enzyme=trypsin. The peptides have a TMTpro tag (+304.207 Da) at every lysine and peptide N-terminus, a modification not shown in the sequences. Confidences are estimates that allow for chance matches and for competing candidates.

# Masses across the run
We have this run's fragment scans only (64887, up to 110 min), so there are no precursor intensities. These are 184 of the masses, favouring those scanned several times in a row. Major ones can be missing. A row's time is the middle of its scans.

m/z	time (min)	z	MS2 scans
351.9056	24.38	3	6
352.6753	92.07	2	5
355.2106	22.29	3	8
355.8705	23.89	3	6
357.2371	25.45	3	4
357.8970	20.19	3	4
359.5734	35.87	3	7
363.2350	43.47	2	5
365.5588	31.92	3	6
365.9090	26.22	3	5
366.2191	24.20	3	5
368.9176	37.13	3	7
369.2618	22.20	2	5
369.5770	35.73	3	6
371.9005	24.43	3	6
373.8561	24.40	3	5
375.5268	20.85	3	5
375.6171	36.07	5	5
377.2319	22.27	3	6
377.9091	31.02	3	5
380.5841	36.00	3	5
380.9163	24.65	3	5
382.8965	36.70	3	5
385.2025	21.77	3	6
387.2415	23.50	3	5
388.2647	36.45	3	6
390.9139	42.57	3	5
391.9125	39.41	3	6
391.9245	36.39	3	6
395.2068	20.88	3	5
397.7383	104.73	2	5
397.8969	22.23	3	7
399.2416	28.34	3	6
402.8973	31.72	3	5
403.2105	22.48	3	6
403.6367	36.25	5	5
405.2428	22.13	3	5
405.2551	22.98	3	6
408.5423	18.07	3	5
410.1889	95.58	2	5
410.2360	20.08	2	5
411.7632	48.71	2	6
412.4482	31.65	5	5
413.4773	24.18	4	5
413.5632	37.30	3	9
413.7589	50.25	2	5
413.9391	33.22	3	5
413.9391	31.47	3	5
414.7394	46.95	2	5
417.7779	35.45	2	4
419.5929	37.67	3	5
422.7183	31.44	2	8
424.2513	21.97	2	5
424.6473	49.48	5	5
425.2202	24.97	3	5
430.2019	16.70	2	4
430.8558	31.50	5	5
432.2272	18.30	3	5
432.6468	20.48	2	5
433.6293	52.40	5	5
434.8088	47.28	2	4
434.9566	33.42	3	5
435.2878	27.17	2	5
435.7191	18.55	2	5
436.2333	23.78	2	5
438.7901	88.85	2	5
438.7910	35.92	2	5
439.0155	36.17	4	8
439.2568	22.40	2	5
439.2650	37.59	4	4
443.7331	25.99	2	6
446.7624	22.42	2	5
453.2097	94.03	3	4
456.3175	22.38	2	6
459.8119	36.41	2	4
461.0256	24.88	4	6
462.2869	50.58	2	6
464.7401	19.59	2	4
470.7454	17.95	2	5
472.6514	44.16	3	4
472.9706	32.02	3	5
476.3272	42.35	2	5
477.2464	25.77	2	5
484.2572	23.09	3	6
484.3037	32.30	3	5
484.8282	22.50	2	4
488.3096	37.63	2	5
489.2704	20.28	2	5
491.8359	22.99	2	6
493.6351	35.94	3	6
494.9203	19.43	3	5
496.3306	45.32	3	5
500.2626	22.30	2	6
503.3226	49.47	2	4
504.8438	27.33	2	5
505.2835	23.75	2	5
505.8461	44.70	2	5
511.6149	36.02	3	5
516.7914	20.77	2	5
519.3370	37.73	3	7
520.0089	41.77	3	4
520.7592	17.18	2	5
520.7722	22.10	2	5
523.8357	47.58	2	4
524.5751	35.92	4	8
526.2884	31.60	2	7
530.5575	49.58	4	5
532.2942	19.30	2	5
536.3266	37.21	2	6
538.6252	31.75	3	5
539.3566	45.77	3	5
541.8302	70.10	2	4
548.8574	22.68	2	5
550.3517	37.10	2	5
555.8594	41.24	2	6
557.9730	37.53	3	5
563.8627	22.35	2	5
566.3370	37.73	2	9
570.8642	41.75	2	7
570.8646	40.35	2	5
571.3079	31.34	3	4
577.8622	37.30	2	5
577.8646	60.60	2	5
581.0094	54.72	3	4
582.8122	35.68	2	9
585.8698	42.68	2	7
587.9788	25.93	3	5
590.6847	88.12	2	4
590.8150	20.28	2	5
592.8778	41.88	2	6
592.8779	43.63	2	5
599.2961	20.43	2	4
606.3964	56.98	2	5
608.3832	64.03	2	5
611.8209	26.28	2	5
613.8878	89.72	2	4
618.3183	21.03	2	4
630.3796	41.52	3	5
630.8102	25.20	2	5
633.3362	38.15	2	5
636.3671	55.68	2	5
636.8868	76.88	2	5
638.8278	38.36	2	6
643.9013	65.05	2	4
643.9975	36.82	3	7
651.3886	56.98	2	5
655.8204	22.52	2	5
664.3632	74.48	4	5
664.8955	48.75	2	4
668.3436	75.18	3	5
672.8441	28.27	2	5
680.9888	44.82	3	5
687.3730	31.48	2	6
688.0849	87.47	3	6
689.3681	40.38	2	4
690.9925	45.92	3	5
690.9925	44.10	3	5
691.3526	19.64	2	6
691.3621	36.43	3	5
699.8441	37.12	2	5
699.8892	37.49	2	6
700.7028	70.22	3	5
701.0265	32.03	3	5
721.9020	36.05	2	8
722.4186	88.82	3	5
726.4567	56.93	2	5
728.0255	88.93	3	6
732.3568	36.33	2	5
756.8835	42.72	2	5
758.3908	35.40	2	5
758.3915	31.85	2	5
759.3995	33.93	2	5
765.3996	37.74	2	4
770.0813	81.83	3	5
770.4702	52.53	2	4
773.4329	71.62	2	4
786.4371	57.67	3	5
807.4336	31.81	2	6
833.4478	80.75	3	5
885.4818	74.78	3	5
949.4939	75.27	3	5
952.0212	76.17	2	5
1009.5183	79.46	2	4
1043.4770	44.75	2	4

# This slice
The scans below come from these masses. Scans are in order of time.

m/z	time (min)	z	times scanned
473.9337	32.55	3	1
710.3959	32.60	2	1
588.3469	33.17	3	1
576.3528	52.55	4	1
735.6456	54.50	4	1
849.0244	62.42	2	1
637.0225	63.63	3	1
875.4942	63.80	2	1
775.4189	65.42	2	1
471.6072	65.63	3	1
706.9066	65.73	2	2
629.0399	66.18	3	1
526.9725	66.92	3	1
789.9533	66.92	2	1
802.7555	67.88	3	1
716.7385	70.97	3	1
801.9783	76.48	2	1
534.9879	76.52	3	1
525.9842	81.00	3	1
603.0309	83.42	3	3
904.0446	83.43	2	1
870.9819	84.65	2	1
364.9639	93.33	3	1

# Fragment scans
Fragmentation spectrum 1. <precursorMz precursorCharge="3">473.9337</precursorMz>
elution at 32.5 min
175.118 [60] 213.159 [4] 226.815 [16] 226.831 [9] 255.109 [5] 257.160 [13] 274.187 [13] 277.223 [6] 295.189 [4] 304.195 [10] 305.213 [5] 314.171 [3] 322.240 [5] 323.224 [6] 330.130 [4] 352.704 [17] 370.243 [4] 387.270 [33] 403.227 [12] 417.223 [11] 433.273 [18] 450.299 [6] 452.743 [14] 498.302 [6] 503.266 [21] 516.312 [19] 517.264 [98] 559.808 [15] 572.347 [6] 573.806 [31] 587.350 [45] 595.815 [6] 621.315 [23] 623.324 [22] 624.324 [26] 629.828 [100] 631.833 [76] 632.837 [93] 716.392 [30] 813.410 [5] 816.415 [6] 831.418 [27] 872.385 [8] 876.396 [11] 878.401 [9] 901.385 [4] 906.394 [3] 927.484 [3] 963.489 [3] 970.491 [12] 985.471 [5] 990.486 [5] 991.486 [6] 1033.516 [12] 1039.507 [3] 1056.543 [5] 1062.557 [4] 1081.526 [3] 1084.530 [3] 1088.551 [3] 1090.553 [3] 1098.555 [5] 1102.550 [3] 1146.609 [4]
Putative IDs:
1. QRDEAEIVR	0.99
Annotation:
mz,ion
175.118,y1
274.187,y2
387.270,y3
516.312,y4
587.350,y5
716.392,y6
831.418,y7
433.273,b1
295.189,b2^2+
352.704,b3^2+
417.223,b4^2+
452.743,b5^2+
1033.516,b6
517.264,b6^2+
1146.609,b7
573.806,b7^2+
257.160,y2-NH3
370.243,y3-NH3
498.302,y4-H2O
813.410,y7-H2O
970.491,y8-NH3
572.347,b2-NH3
816.415,b4-NH3
213.159,int IV
314.171,int AEI
330.130,int EAE
305.213,intact tag

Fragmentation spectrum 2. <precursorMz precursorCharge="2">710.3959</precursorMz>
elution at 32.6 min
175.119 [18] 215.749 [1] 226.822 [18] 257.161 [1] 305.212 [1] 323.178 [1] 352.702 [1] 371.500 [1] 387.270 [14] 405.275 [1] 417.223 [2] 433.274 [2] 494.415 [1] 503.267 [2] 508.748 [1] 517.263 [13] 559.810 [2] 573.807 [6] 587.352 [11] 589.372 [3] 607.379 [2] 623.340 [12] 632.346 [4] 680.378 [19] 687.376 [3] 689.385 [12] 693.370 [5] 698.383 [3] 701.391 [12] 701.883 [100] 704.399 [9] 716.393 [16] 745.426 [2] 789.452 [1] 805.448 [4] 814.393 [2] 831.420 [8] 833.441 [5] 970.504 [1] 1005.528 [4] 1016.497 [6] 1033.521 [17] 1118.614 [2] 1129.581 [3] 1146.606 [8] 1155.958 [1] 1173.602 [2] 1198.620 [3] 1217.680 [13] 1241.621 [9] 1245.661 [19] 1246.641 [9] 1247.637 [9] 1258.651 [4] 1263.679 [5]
Same neutral mass as scan 1, in a different charge state and at about the same time. Recurring here: scan 1's b6^2+, b7, b7^2+, y1, y3, y5, y6 and y7.
Putative IDs:
1. QRDEAEIVR	0.99
Annotation:
mz,ion
175.119,y1
387.270,y3
587.352,y5
716.393,y6
831.420,y7
433.274,b1
589.372,b2
704.399,b3
833.441,b4
417.223,b4^2+
1033.521,b6
517.263,b6^2+
1146.606,b7
573.807,b7^2+
623.340,b8^2+
257.161,y2-NH3
698.383,y6-H2O
814.393,y7-NH3
687.376,b3-NH3
1016.497,b6-NH3
508.748,b6-NH3^2+
1129.581,b7-NH3
405.275,a1
805.448,a4
1005.528,a6
1118.614,a7
701.391,parent-H2O^2+
701.883,parent-NH3^2+
305.212,intact tag

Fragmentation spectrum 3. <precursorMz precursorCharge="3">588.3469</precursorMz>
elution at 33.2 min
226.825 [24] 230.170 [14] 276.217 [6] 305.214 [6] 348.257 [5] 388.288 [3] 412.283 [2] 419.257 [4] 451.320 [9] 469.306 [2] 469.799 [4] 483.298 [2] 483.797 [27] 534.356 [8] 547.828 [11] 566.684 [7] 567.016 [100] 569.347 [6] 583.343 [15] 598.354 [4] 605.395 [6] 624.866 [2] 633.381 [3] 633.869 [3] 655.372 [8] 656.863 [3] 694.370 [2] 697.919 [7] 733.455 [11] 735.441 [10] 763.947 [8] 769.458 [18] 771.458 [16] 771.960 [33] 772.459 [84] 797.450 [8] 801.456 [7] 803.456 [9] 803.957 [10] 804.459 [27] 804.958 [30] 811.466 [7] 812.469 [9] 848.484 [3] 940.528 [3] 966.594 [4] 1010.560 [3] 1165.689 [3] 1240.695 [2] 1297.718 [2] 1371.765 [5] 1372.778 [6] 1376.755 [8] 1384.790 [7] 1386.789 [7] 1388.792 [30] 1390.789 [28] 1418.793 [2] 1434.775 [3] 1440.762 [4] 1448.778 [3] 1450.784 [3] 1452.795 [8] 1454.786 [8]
Putative IDs:
1. NKDQAM[Oxidation]K	0.90
Annotation:
mz,ion
451.320,y1
598.354,y2
797.450,y4
419.257,b1
966.594,b3
483.797,b3^2+
547.828,b4^2+
1165.689,b5
583.343,b5^2+
656.863,b6^2+
534.356,y2-CH4SO
605.395,y3-CH4SO
733.455,y4-CH4SO
848.484,y5-CH4SO
567.016,parent-CH4SO^3+
305.214,intact tag

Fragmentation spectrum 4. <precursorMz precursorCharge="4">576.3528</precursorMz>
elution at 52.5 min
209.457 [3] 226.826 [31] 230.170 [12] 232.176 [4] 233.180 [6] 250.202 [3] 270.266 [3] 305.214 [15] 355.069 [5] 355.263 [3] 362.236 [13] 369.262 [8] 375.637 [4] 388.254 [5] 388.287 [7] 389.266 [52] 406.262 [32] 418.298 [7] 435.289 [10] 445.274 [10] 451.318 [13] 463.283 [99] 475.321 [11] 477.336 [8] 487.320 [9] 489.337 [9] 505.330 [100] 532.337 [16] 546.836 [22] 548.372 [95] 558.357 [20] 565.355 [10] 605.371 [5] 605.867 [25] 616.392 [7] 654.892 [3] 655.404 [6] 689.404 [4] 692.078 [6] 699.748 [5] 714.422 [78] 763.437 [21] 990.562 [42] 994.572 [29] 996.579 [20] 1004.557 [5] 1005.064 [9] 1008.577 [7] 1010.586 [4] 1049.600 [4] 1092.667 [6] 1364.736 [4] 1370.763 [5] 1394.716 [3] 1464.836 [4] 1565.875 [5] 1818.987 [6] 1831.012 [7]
Putative IDs:
1. KTSGIDVTDVAKR	0.99
Annotation:
mz,ion
226.826,y3^3+
389.266,y4^2+
1092.667,y7
546.836,y7^2+
689.404,y10^2+
1464.836,y11
1565.875,y12
369.262,b1^2+
605.867,b6^2+
655.404,b7^2+
763.437,b9^2+
305.214,intact tag

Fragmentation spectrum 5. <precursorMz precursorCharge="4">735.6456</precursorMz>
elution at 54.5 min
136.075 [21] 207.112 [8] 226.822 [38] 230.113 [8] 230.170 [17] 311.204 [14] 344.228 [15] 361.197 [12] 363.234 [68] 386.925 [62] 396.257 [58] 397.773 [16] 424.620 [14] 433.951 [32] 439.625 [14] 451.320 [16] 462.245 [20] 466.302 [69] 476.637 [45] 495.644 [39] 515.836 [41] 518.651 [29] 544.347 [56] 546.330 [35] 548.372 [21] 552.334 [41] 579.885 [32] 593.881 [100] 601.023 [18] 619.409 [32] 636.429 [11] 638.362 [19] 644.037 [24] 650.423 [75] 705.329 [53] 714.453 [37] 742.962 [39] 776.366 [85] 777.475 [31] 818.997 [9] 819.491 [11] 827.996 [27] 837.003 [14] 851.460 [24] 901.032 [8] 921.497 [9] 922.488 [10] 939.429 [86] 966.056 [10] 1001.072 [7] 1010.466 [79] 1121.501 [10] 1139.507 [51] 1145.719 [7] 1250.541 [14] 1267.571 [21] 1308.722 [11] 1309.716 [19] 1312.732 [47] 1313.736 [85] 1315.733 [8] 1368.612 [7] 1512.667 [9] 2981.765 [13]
Putative IDs:
1. GKHVGVLQGSTQEAYANETWR	0.99
Annotation:
mz,ion
361.197,y2
462.245,y3
705.329,y5
776.366,y6
939.429,y7
1010.466,y8
1139.507,y9
1267.571,y10
1368.612,y11
1512.667,y13
397.773,b2^2+
466.302,b3^2+
311.204,b3^3+
515.836,b4^2+
344.228,b4^3+
544.347,b5^2+
363.234,b5^3+
593.881,b6^2+
396.257,b6^3+
650.423,b7^2+
433.951,b7^3+
714.453,b8^2+
476.637,b8^3+
742.962,b9^2+
495.644,b9^3+
837.003,b11^2+
901.032,b12^2+
601.023,b12^3+
644.037,b13^3+
1001.072,b14^2+
922.488,b20^3+
1121.501,y9-H2O
1250.541,y10-NH3
777.475,b10-H2O^2+
827.996,b11-H2O^2+
230.113,int TQ
136.075,immonium Y

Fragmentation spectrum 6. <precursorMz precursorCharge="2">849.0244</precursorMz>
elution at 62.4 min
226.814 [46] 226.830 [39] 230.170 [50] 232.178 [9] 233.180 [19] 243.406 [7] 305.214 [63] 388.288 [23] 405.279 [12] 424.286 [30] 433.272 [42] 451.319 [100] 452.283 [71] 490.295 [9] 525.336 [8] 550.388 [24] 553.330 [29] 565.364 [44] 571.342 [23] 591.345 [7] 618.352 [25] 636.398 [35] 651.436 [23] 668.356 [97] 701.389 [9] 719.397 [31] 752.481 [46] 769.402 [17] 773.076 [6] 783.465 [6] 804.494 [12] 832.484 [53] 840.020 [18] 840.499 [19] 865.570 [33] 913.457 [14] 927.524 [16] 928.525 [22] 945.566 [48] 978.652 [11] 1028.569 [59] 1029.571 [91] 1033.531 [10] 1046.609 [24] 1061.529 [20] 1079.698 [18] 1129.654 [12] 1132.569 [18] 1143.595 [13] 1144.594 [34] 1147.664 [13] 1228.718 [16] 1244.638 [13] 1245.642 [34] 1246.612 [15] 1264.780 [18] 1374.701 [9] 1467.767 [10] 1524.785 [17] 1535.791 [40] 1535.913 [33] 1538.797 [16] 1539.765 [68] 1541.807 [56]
Putative IDs:
1. QGQTILTTVK	0.70
2. QGQTIITTVK	0.30
Annotation (first sequence):
mz,ion
451.319,y1
550.388,y2
651.436,y3
752.481,y4
865.570,y5
978.652,y6
1079.698,y7
1264.780,y9
433.272,b1
490.295,b2
618.352,b3
719.397,b4
832.484,b5
945.566,b6
1046.609,b7
1147.664,b8
424.286,y5-H2O^2+
701.389,b4-H2O
1129.654,b8-H2O
1228.718,b9-H2O
405.279,a1
804.494,a5
840.020,parent-H2O^2+
305.214,intact tag

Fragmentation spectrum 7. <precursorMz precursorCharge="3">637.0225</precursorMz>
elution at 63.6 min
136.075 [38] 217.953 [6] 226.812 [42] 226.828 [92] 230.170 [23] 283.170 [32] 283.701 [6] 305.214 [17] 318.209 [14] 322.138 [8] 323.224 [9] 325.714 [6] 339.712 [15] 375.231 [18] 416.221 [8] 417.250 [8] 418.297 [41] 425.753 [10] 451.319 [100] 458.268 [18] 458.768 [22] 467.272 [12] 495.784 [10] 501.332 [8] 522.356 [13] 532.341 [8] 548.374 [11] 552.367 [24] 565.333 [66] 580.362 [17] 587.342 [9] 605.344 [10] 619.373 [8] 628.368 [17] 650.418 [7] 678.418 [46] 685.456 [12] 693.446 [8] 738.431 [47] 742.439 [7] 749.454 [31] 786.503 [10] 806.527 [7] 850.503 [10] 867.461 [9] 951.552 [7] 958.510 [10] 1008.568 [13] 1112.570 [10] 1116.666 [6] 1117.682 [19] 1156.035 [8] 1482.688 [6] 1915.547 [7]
Putative IDs:
1. IM[Oxidation]IATTGYTGEK	0.99
Annotation:
mz,ion
451.319,y1
580.362,y2
738.431,y4
958.510,y6
418.297,b1
565.333,b2
678.418,b3
749.454,b4
850.503,b5
951.552,b6
1008.568,b7
619.373,y3-H2O
501.332,b2-CH4SO
685.456,b4-CH4SO
786.503,b5-CH4SO
650.418,a3
322.138,int TGY
136.075,immonium Y
305.214,intact tag

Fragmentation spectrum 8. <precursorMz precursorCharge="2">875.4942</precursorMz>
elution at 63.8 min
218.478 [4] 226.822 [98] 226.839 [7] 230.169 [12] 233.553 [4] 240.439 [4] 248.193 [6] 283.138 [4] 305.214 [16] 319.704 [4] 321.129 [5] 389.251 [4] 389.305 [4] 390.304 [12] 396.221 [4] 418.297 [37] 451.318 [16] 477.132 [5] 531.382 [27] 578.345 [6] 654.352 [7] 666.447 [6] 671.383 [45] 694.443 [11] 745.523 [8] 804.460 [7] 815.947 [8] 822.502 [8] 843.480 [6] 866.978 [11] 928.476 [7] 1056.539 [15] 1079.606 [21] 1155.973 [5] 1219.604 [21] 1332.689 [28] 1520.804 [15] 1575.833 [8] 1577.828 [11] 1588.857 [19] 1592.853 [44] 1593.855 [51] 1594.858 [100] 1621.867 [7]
Putative IDs:
1. LLYQQEPANLTR	0.99
Annotation:
mz,ion
389.251,y3
671.383,y6
928.476,y8
1056.539,y9
1219.604,y10
1332.689,y11
418.297,b1
531.382,b2
694.443,b3
822.502,b4
1079.606,b6
654.352,y6-NH3
390.304,a1
666.447,a3
866.978,parent-NH3^2+
283.138,int PAN
396.221,int PANL
305.214,intact tag

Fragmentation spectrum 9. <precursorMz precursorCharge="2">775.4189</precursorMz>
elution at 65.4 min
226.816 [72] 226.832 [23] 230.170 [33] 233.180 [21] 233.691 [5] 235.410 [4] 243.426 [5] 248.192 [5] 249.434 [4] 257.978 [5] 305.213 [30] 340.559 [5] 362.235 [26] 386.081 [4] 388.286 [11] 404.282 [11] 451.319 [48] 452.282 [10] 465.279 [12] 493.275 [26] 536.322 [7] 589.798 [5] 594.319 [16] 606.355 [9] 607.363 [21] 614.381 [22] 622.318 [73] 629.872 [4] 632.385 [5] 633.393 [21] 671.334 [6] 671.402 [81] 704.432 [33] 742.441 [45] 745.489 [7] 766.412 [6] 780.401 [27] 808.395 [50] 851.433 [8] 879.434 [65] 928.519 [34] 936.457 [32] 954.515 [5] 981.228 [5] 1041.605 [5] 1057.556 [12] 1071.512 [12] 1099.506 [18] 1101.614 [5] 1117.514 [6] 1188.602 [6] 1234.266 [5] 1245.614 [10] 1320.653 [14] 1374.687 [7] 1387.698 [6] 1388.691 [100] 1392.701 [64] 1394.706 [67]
Putative IDs:
1. GMEWAGYK	0.99
Annotation:
mz,ion
451.319,y1
614.381,y2
671.402,y3
742.441,y4
928.519,y5
1057.556,y6
1188.602,y7
362.235,b1
493.275,b2
622.318,b3
808.395,b4
879.434,b5
936.457,b6
465.279,a2
594.319,a3
780.401,a4
851.433,a5
766.412,parent-H2O^2+
305.213,intact tag

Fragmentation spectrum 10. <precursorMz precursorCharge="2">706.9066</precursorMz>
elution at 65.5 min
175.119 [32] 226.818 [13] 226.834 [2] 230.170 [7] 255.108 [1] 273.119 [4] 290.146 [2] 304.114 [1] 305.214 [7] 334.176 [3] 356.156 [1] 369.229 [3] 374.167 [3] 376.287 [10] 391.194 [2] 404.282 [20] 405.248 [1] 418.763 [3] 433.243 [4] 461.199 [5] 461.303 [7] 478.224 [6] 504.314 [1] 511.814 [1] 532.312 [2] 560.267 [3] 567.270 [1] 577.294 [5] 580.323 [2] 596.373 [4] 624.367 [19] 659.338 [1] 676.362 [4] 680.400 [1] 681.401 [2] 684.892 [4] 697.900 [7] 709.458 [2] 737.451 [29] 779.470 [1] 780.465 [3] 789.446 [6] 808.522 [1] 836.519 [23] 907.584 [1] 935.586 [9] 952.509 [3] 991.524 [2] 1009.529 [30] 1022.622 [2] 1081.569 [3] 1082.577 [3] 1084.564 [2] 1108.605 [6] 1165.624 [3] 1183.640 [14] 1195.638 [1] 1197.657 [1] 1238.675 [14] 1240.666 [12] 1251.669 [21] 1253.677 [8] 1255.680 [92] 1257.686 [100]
Putative IDs:
1. VGYLVVSTDR	0.99
Annotation:
mz,ion
175.119,y1
290.146,y2
391.194,y3
478.224,y4
577.294,y5
676.362,y6
789.446,y7
952.509,y8
1009.529,y9
404.282,b1
461.303,b2
624.367,b3
737.451,b4
836.519,b5
935.586,b6
1022.622,b7
273.119,y2-NH3
374.167,y3-NH3
461.199,y4-NH3
560.267,y5-NH3
659.338,y6-NH3
991.524,y9-H2O
376.287,a1
596.373,a3
709.458,a4
808.522,a5
697.900,parent-H2O^2+
304.114,int STD
334.176,int GYL
433.243,int GYLV
305.214,intact tag

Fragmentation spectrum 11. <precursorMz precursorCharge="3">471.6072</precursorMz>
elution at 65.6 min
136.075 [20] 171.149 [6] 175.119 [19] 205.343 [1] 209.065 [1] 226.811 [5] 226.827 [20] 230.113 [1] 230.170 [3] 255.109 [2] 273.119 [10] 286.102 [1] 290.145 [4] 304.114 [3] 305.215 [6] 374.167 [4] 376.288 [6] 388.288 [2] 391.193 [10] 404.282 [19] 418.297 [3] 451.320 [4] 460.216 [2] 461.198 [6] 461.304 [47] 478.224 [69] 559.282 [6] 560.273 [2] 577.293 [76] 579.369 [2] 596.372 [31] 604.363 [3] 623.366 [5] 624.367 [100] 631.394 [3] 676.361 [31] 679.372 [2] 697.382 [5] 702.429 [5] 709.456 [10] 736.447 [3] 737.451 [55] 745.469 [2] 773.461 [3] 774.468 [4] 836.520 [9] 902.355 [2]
The same neutral mass as scan 10, in a different charge state and at about the same time. Recurring here: that scan's b4, b5, y1, y2, y3, y4, y5 and y6.
Putative IDs:
1. VGYLVVSTDR	0.99
Annotation:
mz,ion
175.119,y1
290.145,y2
391.193,y3
478.224,y4
577.293,y5
676.361,y6
404.282,b1
461.304,b2
624.367,b3
737.451,b4
836.520,b5
273.119,y2-NH3
374.167,y3-NH3
460.216,y4-H2O
461.198,y4-NH3
559.282,y5-H2O
376.288,a1
596.372,a3
709.456,a4
286.102,int STD-H2O
304.114,int STD
136.075,immonium Y
305.215,intact tag

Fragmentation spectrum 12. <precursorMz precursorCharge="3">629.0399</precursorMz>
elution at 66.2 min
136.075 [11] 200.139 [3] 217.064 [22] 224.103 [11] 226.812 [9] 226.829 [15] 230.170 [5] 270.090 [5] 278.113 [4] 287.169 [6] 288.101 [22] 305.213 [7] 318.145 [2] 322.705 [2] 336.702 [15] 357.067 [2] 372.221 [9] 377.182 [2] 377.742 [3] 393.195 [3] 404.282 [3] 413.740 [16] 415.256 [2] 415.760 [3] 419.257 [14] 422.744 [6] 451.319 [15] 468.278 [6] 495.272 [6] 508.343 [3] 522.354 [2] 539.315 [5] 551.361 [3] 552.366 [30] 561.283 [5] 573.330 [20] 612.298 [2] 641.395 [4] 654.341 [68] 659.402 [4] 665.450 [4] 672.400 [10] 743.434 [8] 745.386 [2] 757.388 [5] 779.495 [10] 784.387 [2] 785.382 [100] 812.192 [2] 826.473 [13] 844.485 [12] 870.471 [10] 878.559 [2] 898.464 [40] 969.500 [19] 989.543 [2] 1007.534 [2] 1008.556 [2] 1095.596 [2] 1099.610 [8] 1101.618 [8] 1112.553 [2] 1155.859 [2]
Putative IDs:
1. NPGVATYVNITK	0.99
Annotation:
mz,ion
451.319,y1
552.366,y2
665.450,y3
779.495,y4
878.559,y5
419.257,b1
573.330,b3
672.400,b4
743.434,b5
844.485,b6
1007.534,b7
826.473,b6-H2O
989.543,b7-H2O
377.182,int YVN
136.075,immonium Y
305.213,intact tag

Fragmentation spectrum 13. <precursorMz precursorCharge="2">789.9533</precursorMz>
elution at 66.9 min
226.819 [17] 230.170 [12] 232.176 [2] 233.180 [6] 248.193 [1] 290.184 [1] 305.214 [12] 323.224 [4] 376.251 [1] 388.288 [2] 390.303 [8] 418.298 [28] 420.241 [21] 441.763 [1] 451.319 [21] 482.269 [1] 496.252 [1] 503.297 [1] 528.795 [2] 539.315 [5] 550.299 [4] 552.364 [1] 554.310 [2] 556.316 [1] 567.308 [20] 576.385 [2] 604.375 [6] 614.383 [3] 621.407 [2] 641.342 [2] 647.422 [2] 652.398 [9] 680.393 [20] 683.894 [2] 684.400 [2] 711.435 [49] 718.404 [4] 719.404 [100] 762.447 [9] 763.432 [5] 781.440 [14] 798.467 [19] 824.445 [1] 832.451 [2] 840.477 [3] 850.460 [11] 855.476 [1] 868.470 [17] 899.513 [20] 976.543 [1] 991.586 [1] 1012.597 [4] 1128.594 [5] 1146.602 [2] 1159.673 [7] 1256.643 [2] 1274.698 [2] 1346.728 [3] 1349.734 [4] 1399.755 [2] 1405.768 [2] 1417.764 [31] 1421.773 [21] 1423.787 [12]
Putative IDs:
1. DFITSPYK	0.99
Annotation:
mz,ion
451.319,y1
614.383,y2
711.435,y3
798.467,y4
899.513,y5
1012.597,y6
1159.673,y7
420.241,b1
567.308,b2
680.393,b3
781.440,b4
868.470,b5
1128.594,b7
763.432,b4-H2O
850.460,b5-H2O
539.315,a2
652.398,a3
840.477,a5
305.214,intact tag

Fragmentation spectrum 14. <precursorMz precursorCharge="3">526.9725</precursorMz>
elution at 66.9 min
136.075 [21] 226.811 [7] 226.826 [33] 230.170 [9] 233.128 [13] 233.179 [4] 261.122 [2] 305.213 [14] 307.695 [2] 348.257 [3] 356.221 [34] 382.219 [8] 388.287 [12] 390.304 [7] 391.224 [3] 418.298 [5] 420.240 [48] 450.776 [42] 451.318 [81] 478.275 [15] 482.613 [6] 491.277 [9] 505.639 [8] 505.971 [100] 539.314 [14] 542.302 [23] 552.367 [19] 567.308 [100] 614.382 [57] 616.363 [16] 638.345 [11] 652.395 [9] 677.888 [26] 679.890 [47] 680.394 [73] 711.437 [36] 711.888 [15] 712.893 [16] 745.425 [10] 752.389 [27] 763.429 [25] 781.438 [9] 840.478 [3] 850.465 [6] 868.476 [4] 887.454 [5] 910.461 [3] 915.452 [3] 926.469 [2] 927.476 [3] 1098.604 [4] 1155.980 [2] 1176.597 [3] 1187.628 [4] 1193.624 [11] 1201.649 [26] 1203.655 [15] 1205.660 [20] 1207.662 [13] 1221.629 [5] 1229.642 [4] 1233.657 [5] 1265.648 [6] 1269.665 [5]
Same neutral mass as scan 13, in a different charge state and at about the same time. Shared peaks include that scan's b1, b2, b3, b4, b5, y1, y2 and y3.
Putative IDs:
1. DFITSPYK	0.99
Annotation:
mz,ion
451.318,y1
614.382,y2
307.695,y2^2+
711.437,y3
356.221,y3^2+
420.240,b1
567.308,b2
680.394,b3
781.438,b4
868.476,b5
391.224,y4-NH3^2+
763.429,b4-H2O
850.465,b5-H2O
539.314,a2
652.395,a3
840.478,a5
233.128,int PY-CO
261.122,int PY
136.075,immonium Y
305.213,intact tag

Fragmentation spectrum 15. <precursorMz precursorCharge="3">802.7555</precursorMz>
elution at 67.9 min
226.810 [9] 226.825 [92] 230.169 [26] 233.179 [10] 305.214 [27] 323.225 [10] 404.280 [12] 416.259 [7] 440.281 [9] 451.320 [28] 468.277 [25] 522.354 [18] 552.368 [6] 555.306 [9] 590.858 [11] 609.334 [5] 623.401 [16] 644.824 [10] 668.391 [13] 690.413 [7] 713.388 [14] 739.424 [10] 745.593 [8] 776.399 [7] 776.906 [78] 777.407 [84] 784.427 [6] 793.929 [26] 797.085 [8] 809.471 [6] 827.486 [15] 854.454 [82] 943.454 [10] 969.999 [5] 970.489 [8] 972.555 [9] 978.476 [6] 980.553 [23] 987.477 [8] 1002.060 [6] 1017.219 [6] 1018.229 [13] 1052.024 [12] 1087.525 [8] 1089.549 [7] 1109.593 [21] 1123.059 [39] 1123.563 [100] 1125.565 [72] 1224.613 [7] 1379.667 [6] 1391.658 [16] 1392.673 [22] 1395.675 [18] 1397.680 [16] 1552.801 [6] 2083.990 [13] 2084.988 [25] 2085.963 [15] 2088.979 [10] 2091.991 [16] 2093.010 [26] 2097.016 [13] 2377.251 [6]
Putative IDs:
1. YSLADYRDQYGFTAK	0.99
Annotation:
mz,ion
451.320,y1
522.354,y2
623.401,y3
827.486,y5
1552.801,y10
776.906,y10^2+
969.999,y14^2+
468.277,b1
555.306,b2
668.391,b3
739.424,b4
854.454,b5
644.824,b8^2+
978.476,b14^2+
809.471,y5-H2O
972.555,y6-H2O
440.281,a1
797.085,parent-NH3^3+
305.214,intact tag
777.407,y10^2+ M+1

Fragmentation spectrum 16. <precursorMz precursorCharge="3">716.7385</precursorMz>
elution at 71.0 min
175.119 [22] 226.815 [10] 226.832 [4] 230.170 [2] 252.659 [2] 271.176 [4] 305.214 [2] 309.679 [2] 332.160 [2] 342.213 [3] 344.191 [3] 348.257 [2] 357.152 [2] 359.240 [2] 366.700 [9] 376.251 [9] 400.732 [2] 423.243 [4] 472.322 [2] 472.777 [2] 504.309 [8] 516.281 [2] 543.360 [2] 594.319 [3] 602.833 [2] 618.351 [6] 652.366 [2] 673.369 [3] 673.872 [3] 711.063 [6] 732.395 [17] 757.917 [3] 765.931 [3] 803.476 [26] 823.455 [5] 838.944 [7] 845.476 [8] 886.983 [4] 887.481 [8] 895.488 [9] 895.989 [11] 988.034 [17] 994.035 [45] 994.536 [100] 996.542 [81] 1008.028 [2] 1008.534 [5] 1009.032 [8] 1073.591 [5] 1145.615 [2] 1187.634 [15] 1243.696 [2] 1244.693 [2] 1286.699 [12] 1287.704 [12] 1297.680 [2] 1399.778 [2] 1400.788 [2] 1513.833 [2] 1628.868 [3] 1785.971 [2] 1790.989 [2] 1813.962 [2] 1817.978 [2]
Putative IDs:
1. AQNNIVNMRPYALALR	0.99
Annotation:
mz,ion
175.119,y1
359.240,y3
472.322,y4
543.360,y5
803.476,y7
602.833,y10^2+
652.366,y11^2+
765.931,y13^2+
886.983,y15^2+
376.251,b1
504.309,b2
618.351,b3
732.395,b4
845.476,b5
673.369,b9^2+
838.944,b12^2+
895.488,b13^2+
271.176,y2-NH3
342.213,y3-NH3
1073.591,y9-NH3
1187.634,y10-NH3
594.319,y10-NH3^2+
1286.699,y11-NH3
1399.778,y12-NH3
1513.833,y13-NH3
348.257,a1
711.063,parent-NH3^3+
332.160,int PYA
357.152,int QNN
516.281,int PYALA
305.214,intact tag
673.872,b9^2+ M+1
887.481,y15^2+ M+1
895.989,b13^2+ M+1
1287.704,y11-NH3 M+1
1400.788,y12-NH3 M+1

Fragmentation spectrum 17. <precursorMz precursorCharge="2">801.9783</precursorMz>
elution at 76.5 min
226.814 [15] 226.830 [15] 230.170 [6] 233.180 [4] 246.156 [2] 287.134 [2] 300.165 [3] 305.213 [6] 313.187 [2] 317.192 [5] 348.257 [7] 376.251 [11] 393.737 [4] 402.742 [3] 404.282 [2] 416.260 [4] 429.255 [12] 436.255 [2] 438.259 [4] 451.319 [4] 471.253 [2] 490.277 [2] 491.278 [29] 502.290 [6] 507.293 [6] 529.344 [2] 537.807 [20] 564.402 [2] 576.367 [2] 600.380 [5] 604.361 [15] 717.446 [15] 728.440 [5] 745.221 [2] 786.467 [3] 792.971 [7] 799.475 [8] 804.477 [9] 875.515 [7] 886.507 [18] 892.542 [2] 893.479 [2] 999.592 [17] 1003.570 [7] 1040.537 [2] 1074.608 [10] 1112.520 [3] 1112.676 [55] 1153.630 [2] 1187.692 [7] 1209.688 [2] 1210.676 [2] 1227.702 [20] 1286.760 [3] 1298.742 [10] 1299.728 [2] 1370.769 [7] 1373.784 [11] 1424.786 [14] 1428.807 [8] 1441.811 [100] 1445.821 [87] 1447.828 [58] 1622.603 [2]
Putative IDs:
1. ADLLSAQALVAAR	0.99
Annotation:
mz,ion
246.156,y2
317.192,y3
416.260,y4
529.344,y5
600.380,y6
728.440,y7
799.475,y8
886.507,y9
999.592,y10
1112.676,y11
1227.702,y12
376.251,b1
491.278,b2
604.361,b3
717.446,b4
804.477,b5
875.515,b6
1003.570,b7
1074.608,b8
1187.692,b9
1286.760,b10
300.165,y3-NH3
1209.688,y12-H2O
1210.676,y12-NH3
786.467,b5-H2O
348.257,a1
576.367,a3
792.971,parent-H2O^2+
287.134,int SAQ
313.187,int QAL
305.213,intact tag

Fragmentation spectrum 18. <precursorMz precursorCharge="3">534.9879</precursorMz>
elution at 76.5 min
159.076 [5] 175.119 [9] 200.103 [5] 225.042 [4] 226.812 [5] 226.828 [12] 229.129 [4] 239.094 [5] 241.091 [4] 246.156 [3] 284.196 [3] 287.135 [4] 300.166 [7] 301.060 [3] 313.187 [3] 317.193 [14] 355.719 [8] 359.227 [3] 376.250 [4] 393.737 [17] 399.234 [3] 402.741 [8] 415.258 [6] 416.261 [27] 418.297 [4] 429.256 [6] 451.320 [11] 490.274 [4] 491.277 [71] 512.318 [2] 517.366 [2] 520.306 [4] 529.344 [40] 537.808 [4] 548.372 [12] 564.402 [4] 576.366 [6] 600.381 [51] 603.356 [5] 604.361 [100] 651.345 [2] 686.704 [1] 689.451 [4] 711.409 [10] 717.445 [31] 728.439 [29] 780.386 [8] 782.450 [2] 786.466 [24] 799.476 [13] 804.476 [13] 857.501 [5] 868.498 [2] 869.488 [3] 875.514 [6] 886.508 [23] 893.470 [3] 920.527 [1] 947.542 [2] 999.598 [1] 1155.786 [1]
The same neutral mass as scan 17, at another charge and at about the same time. Recurring here: scan 17's y3, y4, y5, y6, y7, y8, y9 and y10.
Putative IDs:
1. ADLLSAQALVAAR	0.99
Annotation:
mz,ion
175.119,y1
246.156,y2
317.193,y3
416.261,y4
529.344,y5
600.381,y6
728.439,y7
799.476,y8
886.508,y9
999.598,y10
376.250,b1
491.277,b2
604.361,b3
717.445,b4
804.476,b5
875.514,b6
229.129,y2-NH3
300.166,y3-NH3
399.234,y4-NH3
512.318,y5-NH3
711.409,y7-NH3
782.450,y8-NH3
868.498,y9-H2O
869.488,y9-NH3
786.466,b5-H2O
857.501,b6-H2O
576.366,a3
689.451,a4
159.076,int SA
200.103,int AQ
284.196,int ALV
287.135,int SAQ
313.187,int QAL

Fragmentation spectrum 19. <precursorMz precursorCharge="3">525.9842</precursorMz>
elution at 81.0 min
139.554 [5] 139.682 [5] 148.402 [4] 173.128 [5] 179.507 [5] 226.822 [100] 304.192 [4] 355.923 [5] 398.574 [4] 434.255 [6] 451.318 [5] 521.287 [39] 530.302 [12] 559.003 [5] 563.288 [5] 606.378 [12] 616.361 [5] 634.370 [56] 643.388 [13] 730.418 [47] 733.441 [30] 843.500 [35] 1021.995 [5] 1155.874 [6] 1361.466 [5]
Putative IDs:
1. ESIVISLQNLR	0.99
Annotation:
mz,ion
530.302,y4
643.388,y5
730.418,y6
843.500,y7
434.255,b1
521.287,b2
634.370,b3
733.441,b4
616.361,b3-H2O
606.378,a3

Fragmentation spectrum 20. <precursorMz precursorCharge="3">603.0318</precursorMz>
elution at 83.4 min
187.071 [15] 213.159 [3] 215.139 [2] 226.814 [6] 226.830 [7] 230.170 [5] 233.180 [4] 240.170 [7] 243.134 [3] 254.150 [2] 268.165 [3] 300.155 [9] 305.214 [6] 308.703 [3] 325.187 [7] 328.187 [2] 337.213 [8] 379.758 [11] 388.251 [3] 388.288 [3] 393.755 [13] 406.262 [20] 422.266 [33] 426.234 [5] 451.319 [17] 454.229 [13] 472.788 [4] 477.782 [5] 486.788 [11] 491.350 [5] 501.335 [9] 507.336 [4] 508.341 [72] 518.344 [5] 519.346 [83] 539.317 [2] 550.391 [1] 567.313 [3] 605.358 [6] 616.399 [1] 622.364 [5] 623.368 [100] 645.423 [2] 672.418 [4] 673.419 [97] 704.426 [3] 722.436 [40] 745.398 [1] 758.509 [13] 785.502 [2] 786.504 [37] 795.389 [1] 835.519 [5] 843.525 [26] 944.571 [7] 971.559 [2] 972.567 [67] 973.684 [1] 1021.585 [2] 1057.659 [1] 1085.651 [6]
Putative IDs:
1. TLPGIGELVDGK	0.99
Annotation:
mz,ion
451.319,y1
508.341,y2
623.368,y3
722.436,y4
835.519,y5
1021.585,y7
406.262,b1
519.346,b2
616.399,b3
673.419,b4
786.504,b5
843.525,b6
972.567,b7
1085.651,b8
605.358,y3-H2O
704.426,y4-H2O
501.335,b2-H2O
491.350,a2
645.423,a4
758.509,a5
944.571,a7
1057.659,a8
187.071,int GE
213.159,int LV
215.139,int EL-CO
243.134,int EL
268.165,int LPG
300.155,int IGE
325.187,int PGIG
328.187,int LVD
454.229,int PGIGE
567.313,int PGIGEL
305.214,intact tag

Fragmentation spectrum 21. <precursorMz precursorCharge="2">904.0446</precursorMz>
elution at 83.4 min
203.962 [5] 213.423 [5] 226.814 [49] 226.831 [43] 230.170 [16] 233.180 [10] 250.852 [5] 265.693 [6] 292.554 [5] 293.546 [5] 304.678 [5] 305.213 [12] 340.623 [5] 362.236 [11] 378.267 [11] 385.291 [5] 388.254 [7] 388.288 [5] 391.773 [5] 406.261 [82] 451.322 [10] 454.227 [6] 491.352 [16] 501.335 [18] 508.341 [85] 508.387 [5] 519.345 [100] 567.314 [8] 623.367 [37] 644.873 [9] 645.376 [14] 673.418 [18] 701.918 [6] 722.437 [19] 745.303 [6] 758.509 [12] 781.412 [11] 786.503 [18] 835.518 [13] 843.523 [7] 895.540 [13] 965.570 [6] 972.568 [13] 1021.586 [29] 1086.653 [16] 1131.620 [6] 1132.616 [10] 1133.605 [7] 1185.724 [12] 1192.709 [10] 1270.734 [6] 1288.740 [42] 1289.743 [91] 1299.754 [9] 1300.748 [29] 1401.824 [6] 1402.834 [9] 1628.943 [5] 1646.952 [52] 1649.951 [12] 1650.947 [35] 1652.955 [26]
Same neutral mass as scan 20, in a different charge state and at about the same time. Shared peaks include scan 20's b6, b7, y1, y2, y3, y4, y5 and y7.
Putative IDs:
1. TLPGIGELVDGK	0.99
Annotation:
mz,ion
451.322,y1
508.341,y2
623.367,y3
722.437,y4
835.518,y5
1021.586,y7
1288.740,y10
644.873,y10^2+
1401.824,y11
406.261,b1
519.345,b2
673.418,b4
786.503,b5
843.523,b6
972.568,b7
1299.754,b10
1270.734,y10-H2O
501.335,b2-H2O
378.267,a1
491.352,a2
758.509,a5
454.227,int PGIGE
567.314,int PGIGEL
305.213,intact tag
645.376,y10^2+ M+1
1402.834,y11 M+1

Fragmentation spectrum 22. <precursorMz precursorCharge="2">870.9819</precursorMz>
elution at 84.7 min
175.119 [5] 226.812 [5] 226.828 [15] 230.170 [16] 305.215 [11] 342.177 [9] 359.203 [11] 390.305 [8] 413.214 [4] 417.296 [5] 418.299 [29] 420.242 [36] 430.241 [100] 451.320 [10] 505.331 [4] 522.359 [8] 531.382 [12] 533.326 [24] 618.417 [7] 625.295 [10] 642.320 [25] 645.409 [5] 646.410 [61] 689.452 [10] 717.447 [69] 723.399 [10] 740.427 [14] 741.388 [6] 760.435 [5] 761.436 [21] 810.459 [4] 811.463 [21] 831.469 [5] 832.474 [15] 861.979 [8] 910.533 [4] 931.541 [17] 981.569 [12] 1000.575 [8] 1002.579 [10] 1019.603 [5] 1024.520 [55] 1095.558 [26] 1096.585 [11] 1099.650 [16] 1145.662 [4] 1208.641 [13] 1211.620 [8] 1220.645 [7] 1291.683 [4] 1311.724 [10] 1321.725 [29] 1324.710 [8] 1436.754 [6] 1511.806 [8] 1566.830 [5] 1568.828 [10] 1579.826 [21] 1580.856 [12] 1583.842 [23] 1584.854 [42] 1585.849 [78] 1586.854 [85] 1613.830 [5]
Putative IDs:
1. DLLAPWVPDAPSR	0.99
Annotation:
mz,ion
175.119,y1
359.203,y3
430.241,y4
642.320,y6
741.388,y7
1024.520,y9
1095.558,y10
1208.641,y11
1321.725,y12
420.242,b1
533.326,b2
646.410,b3
717.447,b4
1000.575,b6
1099.650,b7
1311.724,b9
342.177,y3-NH3
413.214,y4-NH3
625.295,y6-NH3
505.331,a2
618.417,a3
689.452,a4
861.979,parent-H2O^2+
305.215,intact tag

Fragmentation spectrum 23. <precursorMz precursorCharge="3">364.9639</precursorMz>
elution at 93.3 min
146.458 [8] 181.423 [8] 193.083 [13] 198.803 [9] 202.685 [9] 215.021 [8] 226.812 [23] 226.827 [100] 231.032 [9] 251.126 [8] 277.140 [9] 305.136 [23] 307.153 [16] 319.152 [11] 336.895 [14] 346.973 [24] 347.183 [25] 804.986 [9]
Putative IDs: none found

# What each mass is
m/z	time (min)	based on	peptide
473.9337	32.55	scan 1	QRDEAEIVR
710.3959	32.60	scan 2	QRDEAEIVR
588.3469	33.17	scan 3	NKDQAM[Oxidation]K
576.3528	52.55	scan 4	KTSGIDVTDVAKR
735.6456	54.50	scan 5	GKHVGVLQGSTQEAYANETWR
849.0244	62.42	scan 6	QGQTILTTVK (I or L uncertain)
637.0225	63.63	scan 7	IM[Oxidation]IATTGYTGEK
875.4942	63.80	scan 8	LLYQQEPANLTR
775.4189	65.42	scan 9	GMEWAGYK
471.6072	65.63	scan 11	VGYLVVSTDR
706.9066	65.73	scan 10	VGYLVVSTDR
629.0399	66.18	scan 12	NPGVATYVNITK
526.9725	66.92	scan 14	DFITSPYK
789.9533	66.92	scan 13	DFITSPYK
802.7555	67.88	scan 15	YSLADYRDQYGFTAK
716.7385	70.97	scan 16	AQNNIVNMRPYALALR
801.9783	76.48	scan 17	ADLLSAQALVAAR
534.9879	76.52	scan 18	ADLLSAQALVAAR
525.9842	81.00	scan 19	ESIVISLQNLR
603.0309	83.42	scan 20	TLPGIGELVDGK
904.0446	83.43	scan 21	TLPGIGELVDGK
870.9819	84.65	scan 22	DLLAPWVPDAPSR
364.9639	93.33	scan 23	unknown